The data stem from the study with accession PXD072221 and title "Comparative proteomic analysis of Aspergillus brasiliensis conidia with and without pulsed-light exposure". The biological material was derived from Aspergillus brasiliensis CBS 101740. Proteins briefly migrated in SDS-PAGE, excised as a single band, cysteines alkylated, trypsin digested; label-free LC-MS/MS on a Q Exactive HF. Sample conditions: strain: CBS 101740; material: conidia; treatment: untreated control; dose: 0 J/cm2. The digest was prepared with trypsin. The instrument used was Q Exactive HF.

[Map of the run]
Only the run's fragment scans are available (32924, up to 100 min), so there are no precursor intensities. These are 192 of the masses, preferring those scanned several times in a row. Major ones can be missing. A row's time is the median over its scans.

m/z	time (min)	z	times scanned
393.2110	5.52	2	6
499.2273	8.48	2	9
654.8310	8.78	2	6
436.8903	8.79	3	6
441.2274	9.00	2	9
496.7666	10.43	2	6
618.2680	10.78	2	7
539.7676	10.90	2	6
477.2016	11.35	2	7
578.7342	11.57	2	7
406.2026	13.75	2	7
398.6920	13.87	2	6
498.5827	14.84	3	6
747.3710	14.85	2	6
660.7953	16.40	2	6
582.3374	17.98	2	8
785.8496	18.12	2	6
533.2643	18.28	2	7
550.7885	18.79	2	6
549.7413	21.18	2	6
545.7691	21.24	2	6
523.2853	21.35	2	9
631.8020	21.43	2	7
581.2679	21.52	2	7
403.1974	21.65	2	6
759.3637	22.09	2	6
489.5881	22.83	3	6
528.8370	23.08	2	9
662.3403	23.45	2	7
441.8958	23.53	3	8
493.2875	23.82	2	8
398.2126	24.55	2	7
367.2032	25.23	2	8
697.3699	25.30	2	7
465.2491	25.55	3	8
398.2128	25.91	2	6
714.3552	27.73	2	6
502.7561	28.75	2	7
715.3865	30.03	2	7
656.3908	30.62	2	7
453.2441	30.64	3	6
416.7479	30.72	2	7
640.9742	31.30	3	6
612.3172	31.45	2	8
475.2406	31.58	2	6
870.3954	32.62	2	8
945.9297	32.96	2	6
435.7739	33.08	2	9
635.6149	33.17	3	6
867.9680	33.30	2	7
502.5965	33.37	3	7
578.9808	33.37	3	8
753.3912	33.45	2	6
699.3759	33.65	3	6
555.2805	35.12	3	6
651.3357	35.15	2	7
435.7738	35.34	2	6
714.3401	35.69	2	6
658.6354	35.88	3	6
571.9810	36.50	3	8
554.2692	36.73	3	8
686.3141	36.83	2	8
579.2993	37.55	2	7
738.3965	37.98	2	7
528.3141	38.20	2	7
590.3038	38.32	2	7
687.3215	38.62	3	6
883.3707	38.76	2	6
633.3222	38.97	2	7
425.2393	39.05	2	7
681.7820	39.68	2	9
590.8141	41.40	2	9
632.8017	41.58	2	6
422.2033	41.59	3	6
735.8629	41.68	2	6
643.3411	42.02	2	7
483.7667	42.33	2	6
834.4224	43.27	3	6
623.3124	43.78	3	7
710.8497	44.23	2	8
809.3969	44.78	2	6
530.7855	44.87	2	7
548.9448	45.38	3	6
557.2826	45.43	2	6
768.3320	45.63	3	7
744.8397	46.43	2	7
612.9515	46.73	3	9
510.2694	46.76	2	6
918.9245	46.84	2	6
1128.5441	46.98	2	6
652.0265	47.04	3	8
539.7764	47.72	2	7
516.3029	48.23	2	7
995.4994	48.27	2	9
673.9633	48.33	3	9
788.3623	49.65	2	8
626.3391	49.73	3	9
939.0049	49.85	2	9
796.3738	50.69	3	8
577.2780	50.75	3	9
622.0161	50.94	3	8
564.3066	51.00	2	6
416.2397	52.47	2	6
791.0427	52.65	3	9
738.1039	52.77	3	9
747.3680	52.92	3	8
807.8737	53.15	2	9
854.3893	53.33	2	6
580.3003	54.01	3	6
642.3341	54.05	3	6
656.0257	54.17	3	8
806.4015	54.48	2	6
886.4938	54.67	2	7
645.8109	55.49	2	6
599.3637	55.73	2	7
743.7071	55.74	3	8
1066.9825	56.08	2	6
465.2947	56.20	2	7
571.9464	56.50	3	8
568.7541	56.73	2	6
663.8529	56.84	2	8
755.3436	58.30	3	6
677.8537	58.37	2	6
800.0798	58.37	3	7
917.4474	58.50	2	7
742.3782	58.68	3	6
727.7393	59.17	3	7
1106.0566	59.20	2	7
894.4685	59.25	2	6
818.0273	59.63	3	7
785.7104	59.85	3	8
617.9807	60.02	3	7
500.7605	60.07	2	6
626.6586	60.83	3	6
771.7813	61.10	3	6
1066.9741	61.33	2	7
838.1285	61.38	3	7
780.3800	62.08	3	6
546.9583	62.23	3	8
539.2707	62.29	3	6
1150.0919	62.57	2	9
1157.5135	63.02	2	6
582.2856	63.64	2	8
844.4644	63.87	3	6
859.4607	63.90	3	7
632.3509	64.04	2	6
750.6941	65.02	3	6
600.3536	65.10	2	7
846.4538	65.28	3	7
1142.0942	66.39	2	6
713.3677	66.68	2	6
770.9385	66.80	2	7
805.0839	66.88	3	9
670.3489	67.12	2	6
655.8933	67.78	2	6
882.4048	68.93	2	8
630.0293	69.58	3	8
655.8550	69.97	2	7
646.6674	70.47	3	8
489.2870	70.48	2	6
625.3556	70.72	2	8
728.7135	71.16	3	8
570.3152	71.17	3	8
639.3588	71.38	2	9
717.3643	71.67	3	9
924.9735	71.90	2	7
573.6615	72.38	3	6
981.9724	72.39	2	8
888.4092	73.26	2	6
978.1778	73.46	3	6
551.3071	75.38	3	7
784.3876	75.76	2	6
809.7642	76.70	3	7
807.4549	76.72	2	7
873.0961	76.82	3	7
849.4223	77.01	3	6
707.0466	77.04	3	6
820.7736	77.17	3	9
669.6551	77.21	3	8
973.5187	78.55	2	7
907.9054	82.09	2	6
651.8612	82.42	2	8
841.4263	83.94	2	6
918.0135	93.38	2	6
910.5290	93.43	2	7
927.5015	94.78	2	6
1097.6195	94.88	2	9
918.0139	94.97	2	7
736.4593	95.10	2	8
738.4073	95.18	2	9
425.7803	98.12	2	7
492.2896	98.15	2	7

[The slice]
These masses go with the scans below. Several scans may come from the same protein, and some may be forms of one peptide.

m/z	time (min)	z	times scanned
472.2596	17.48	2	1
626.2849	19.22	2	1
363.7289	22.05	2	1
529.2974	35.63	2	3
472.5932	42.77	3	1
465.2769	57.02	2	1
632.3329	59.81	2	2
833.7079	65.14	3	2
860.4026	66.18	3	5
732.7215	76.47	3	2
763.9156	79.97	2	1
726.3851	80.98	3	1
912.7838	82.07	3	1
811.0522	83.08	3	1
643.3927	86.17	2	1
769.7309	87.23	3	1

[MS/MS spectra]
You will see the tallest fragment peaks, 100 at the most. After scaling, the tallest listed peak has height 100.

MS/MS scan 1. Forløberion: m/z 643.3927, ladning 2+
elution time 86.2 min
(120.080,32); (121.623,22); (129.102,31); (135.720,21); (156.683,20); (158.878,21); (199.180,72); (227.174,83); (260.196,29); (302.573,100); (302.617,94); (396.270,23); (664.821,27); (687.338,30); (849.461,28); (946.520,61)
Peak assignments: 120.080 immonium F, 129.102 y(1)-H2O, 199.180 a(2), 227.174 b(2), 260.196 y(2), 687.338 int. PFLDVD, 849.461 y(7), 946.520 y(8)
Proposed sequence: LILPFLDVDLK, 0.90
From: Isocitrate dehydrogenase [NADP] (ASPBRDRAFT_203391, A0A1L9UV74)

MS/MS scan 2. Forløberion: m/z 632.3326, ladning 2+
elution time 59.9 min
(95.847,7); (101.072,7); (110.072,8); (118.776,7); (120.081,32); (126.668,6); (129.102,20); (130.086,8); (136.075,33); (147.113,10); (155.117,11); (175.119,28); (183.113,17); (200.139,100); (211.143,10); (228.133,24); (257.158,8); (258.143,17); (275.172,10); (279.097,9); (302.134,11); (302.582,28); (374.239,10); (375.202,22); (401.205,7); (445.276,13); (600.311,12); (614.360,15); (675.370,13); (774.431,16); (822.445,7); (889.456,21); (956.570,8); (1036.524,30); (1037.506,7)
Peak assignments: 101.072 immonium Q, 120.081 immonium F, 129.102 y(1)-H2O, 130.086 y(1)-NH3, 147.113 y(1), 200.139 a(2), 228.133 b(2), 257.158 y(2)-H2O, 258.143 y(2)-NH3, 275.172 y(2), 302.134 int. TEA, 374.239 y(3), 375.202 b(3), 401.205 int. VTEA, 445.276 y(4), 675.370 y(6), 774.431 y(7), 889.456 y(8), 1036.524 y(9)
Proposed sequence: NLFDVTEAVQK, 0.99
From: Ketol-acid reductoisomerase, mitochondrial (ASPBRDRAFT_45871, A0A1L9UCW8)

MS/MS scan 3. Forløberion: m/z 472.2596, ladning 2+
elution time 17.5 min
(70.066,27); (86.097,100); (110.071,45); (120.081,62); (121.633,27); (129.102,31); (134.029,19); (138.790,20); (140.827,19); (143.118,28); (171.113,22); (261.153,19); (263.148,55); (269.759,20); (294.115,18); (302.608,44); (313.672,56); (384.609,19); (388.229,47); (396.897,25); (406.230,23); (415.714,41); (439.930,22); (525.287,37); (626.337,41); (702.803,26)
Peak assignments: 86.097 immonium L/I, 110.071 immonium H, 120.081 immonium F, 143.118 a(2), 171.113 b(2), 263.148 y(5)++, 313.672 y(6)++, 388.229 y(4), 415.714 y(8)++, 525.287 y(5), 626.337 y(6)
Proposed sequence: IGFTHGVGR, 0.99
From: Argininosuccinate synthase (ASPBRDRAFT_46323, A0A1L9UBH9)

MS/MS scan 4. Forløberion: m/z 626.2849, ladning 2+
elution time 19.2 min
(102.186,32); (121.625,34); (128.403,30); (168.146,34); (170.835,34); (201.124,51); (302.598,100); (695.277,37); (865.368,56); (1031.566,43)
Peak assignments: 201.124 b(2), 695.277 y(6), 865.368 y(8)
Proposed sequence: VTADGIC[+57.0215]TSDGR, 0.90
From: FAD/NAD(P)-binding domain-containing protein (ASPBRDRAFT_136090, A0A1L9U6X5)

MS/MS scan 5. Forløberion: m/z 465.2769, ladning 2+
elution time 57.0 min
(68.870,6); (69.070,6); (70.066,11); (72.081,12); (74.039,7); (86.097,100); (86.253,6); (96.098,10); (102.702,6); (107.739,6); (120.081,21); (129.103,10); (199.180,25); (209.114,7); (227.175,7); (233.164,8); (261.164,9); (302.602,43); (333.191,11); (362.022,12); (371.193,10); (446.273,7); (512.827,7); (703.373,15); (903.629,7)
Peak assignments: 86.097 immonium L/I, 129.103 y(1)-H2O, 199.180 a(2), 227.175 b(2), 333.191 y(2), 371.193 int. LEQ, 446.273 y(3), 703.373 y(5)
Proposed sequence: ILEQLWK, 0.35 / none of these, 0.65
From: FAD/NAD(P)-binding domain-containing protein (ASPBRDRAFT_136090, A0A1L9U6X5), if the peptide is right

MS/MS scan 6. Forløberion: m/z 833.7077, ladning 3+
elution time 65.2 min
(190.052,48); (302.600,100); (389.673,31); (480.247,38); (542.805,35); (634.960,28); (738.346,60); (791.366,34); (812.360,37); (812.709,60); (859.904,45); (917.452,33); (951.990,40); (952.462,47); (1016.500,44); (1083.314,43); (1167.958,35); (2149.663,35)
Peak assignments: 190.052 b(1), 480.247 y(8)++, 738.346 y(12)++, 859.904 y(14)++
Proposed sequence: [+42.0106]-M[+15.9949]DYEALKDQWSDVEDRDGIR, 0.90
From: Protein transport protein SEC23 (ASPBRDRAFT_118387, A0A1L9UTT4)

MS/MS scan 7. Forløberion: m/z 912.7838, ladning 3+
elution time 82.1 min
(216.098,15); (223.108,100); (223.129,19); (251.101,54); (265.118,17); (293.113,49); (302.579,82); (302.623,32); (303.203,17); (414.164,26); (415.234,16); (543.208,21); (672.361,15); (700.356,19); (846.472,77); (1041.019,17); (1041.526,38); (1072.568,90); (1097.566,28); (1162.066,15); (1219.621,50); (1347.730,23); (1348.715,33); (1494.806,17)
Peak assignments: 216.098 int. GAS, 223.108 a(2), 251.101 b(2), 265.118 int. YE-CO, 293.113 int. YE, 303.203 y(3), 414.164 b(3), 415.234 y(8)-NH3++, 543.208 b(4), 846.472 y(8), 1041.019 y(19)++, 1041.526 y(19)++ 13C, 1072.568 y(10), 1097.566 y(20)++, 1219.621 y(11), 1347.730 y(12), 1494.806 y(13)
Proposed sequence: SYYELGASELEFKFPEPGFLEGVK, 0.90
From: ABC transporter domain-containing protein (ASPBRDRAFT_29354, A0A1L9UKX1)

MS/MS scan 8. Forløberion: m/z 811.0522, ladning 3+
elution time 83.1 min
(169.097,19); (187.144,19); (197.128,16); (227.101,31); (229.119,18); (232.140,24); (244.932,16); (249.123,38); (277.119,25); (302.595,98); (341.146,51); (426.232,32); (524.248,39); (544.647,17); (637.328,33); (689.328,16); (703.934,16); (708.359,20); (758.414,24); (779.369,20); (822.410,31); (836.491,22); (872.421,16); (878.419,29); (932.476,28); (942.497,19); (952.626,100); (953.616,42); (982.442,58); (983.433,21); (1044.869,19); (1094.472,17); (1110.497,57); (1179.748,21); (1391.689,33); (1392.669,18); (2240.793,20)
Peak assignments: 232.140 y(2), 249.123 a(2), 277.119 b(2), 524.248 y(4), 637.328 y(5), 708.359 y(6), 822.410 y(7), 982.442 y(8), 1110.497 y(9), 1391.689 y(12)
Proposed sequence: EFITELC[+57.0215]FPAIQC[+57.0215]NAIYEGR, 0.90
From: Argininosuccinate synthase (ASPBRDRAFT_46323, A0A1L9UBH9)

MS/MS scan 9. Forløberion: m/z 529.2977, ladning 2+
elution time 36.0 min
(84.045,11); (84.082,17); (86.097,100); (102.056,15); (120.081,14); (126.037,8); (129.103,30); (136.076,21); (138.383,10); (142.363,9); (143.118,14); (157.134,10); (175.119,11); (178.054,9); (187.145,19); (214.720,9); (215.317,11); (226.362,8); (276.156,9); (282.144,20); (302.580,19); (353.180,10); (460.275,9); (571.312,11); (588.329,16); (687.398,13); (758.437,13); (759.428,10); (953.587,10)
Peak assignments: 84.045 immonium E-H2O, 84.082 immonium K-NH3, 86.097 immonium L/I, 102.056 a(1), 129.103 y(1)-H2O, 276.156 y(2), 282.144 b(3)-H2O, 353.180 b(4)-H2O, 460.275 y(4), 571.312 y(5)-NH3, 588.329 y(5), 687.398 y(6), 758.437 y(7)
Proposed sequence: EGLAVQAIEK, 0.95
From: FAD/NAD(P)-binding domain-containing protein (ASPBRDRAFT_136090, A0A1L9U6X5)

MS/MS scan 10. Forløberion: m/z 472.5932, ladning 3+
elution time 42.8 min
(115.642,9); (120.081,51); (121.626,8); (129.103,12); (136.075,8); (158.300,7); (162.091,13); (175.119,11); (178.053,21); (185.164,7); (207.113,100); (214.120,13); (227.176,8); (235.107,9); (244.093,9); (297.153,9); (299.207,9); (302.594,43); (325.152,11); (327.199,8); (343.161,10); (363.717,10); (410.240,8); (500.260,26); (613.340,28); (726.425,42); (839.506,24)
Peak assignments: 120.081 immonium F, 175.119 y(1), 207.113 a(2), 214.120 int. GGV, 227.176 int. II, 235.107 b(2), 244.093 int. EGG, 343.161 int. EGGV, 363.717 y(6)++, 500.260 y(4), 613.340 y(5), 726.425 y(6), 839.506 y(7)
Proposed sequence: SFEGGVIIITHSR, 0.99
From: ABC transporter domain-containing protein (ASPBRDRAFT_29354, A0A1L9UKX1)

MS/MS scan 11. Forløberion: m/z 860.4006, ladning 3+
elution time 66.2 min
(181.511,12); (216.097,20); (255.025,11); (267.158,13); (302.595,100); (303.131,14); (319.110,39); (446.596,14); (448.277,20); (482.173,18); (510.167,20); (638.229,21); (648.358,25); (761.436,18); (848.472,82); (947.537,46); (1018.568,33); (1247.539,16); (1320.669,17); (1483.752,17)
Peak assignments: none made
Proposed sequence: no confident match

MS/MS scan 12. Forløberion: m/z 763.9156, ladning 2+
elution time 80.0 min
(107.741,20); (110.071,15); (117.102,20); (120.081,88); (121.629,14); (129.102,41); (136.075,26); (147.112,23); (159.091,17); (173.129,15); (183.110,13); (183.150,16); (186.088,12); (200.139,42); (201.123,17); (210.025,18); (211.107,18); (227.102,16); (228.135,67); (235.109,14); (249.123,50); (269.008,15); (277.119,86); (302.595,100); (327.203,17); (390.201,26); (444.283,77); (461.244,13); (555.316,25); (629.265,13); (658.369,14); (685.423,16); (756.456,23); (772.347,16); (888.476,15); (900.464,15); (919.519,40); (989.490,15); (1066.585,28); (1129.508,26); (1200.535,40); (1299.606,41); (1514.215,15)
Peak assignments: 120.081 immonium F, 129.102 y(1)-H2O, 136.075 immonium Y, 147.112 y(1), 173.129 int. SI-CO, 183.110 int. SI-H2O, 201.123 int. SI, 235.109 int. YA, 249.123 a(2), 277.119 b(2), 390.201 b(3), 444.283 y(4), 461.244 b(4), 555.316 y(5)-NH3, 685.423 y(6), 756.456 y(7), 919.519 y(8), 1066.585 y(9)
Proposed sequence: FELAFYAIQPSIK, 0.99
From: Argininosuccinate synthase (ASPBRDRAFT_46323, A0A1L9UBH9)

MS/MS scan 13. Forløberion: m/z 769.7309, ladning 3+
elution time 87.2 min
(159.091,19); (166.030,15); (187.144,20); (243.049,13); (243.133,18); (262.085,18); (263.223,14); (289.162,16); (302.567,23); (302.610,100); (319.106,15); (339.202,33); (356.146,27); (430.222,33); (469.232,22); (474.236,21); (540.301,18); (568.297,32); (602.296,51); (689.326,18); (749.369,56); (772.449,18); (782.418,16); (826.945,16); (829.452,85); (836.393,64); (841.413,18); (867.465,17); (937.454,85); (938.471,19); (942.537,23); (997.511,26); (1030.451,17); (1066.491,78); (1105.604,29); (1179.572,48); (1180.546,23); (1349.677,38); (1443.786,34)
Peak assignments: 243.133 int. LE, 262.085 b(2), 289.162 y(3), 319.106 b(3), 469.232 y(9)++, 474.236 y(5), 602.296 b(6), 689.326 b(7), 749.369 y(7), 836.393 y(8), 841.413 b(9)-H2O, 937.454 y(9), 997.511 b(11)-H2O, 1066.491 y(10), 1179.572 y(11), 1349.677 y(13)
Proposed sequence: C[+57.0215]TGVALSVAVGLLETSFQNAGGR, 0.99
From: Protein transport protein SEC23 (ASPBRDRAFT_118387, A0A1L9UTT4)

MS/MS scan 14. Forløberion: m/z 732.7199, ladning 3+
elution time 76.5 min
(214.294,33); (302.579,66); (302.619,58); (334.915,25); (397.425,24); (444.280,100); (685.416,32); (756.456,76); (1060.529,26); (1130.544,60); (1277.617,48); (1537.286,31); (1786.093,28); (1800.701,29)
Compared with scan 12, the neutral mass is about 669.32 Da heavier. Shared peaks include scan 12's y(4), y(6) and y(7). Moved by the same mass: scan 12's b(4) to 1130.544 (b(10) here).
Peak assignments: 444.280 y(4), 685.416 y(6), 756.456 y(7), 1130.544 b(10), 1277.617 b(11)
Proposed sequence: GNDQVRFELAFYAIQPSIK, 0.90
From: Argininosuccinate synthase (ASPBRDRAFT_46323, A0A1L9UBH9)

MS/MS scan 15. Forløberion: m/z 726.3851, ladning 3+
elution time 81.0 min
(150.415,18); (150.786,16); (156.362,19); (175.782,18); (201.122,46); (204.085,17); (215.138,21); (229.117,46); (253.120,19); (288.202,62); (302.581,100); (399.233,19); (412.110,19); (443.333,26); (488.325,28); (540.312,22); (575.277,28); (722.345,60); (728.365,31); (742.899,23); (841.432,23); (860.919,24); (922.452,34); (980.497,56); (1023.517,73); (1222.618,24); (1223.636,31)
Peak assignments: 288.202 y(2), 575.277 y(5), 722.345 y(6), 728.365 b(8), 841.432 b(9), 922.452 y(8), 1023.517 y(9), 1223.636 y(11)
Proposed sequence: AGGTKPSELLSITSLFGDDLR, 0.90
From: Mannitol 2-dehydrogenase (ASPBRDRAFT_197155, A0A1L9UFL0)

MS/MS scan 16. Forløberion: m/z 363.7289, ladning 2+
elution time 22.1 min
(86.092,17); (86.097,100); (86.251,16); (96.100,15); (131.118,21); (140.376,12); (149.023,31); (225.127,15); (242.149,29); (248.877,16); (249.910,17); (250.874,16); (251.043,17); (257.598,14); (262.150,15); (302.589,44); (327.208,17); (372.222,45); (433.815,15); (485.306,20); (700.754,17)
Peak assignments: 86.097 immonium L/I, 242.149 b(3), 372.222 y(3), 485.306 y(4)
Proposed sequence: AAVLPQK, 0.75 / none of these, 0.25
From: C2H2-type domain-containing protein (ASPBRDRAFT_58054, A0A1L9UAK4), if the peptide is right

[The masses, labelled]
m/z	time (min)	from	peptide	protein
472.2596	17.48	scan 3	IGFTHGVGR	Argininosuccinate synthase (A0A1L9UBH9)
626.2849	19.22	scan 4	VTADGIC[+57.0215]TSDGR	FAD/NAD(P)-binding domain-containing protein (A0A1L9U6X5)
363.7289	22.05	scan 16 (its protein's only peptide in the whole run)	AAVLPQK (uncertain)	C2H2-type domain-containing protein (A0A1L9UAK4), if the peptide is right (rests on one peptide)
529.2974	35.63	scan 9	EGLAVQAIEK	FAD/NAD(P)-binding domain-containing protein (A0A1L9U6X5)
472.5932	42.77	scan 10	SFEGGVIIITHSR	ABC transporter domain-containing protein (A0A1L9UKX1)
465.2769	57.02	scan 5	ILEQLWK (only a guess)	FAD/NAD(P)-binding domain-containing protein (A0A1L9U6X5), if the peptide is right
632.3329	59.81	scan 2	NLFDVTEAVQK	Ketol-acid reductoisomerase, mitochondrial (A0A1L9UCW8)
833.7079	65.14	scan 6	[+42.0106]-M[+15.9949]DYEALKDQWSDVEDRDGIR	Protein transport protein SEC23 (A0A1L9UTT4)
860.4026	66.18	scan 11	unknown	-
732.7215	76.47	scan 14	GNDQVRFELAFYAIQPSIK	Argininosuccinate synthase (A0A1L9UBH9)
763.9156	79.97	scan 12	FELAFYAIQPSIK	Argininosuccinate synthase (A0A1L9UBH9)
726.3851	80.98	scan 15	AGGTKPSELLSITSLFGDDLR	Mannitol 2-dehydrogenase (A0A1L9UFL0)
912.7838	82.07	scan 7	SYYELGASELEFKFPEPGFLEGVK	ABC transporter domain-containing protein (A0A1L9UKX1)
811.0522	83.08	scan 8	EFITELC[+57.0215]FPAIQC[+57.0215]NAIYEGR	Argininosuccinate synthase (A0A1L9UBH9)
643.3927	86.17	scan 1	LILPFLDVDLK	Isocitrate dehydrogenase [NADP] (A0A1L9UV74)
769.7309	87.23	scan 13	C[+57.0215]TGVALSVAVGLLETSFQNAGGR	Protein transport protein SEC23 (A0A1L9UTT4)

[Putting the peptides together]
- Scans 3, 8, 12 and 14: 4 peptides of Argininosuccinate synthase (ASPBRDRAFT_46323, A0A1L9UBH9). These scans cover residues 68-87, 123-141 and 256-264 of its 417 residues.
- Scans 4 and 9: 2 peptides of FAD/NAD(P)-binding domain-containing protein (ASPBRDRAFT_136090, A0A1L9U6X5). These scans cover residues 28-37 and 355-366 of its 548 residues. Scan 5 may belong here too.
- Scans 6 and 13: 2 peptides of Protein transport protein SEC23 (ASPBRDRAFT_118387, A0A1L9UTT4). These scans cover residues 1-20 and 264-286 of its 761 residues.
- Scans 7 and 10: 2 peptides of ABC transporter domain-containing protein (ASPBRDRAFT_29354, A0A1L9UKX1). These scans cover residues 660-683 and 964-976 of its 1064 residues.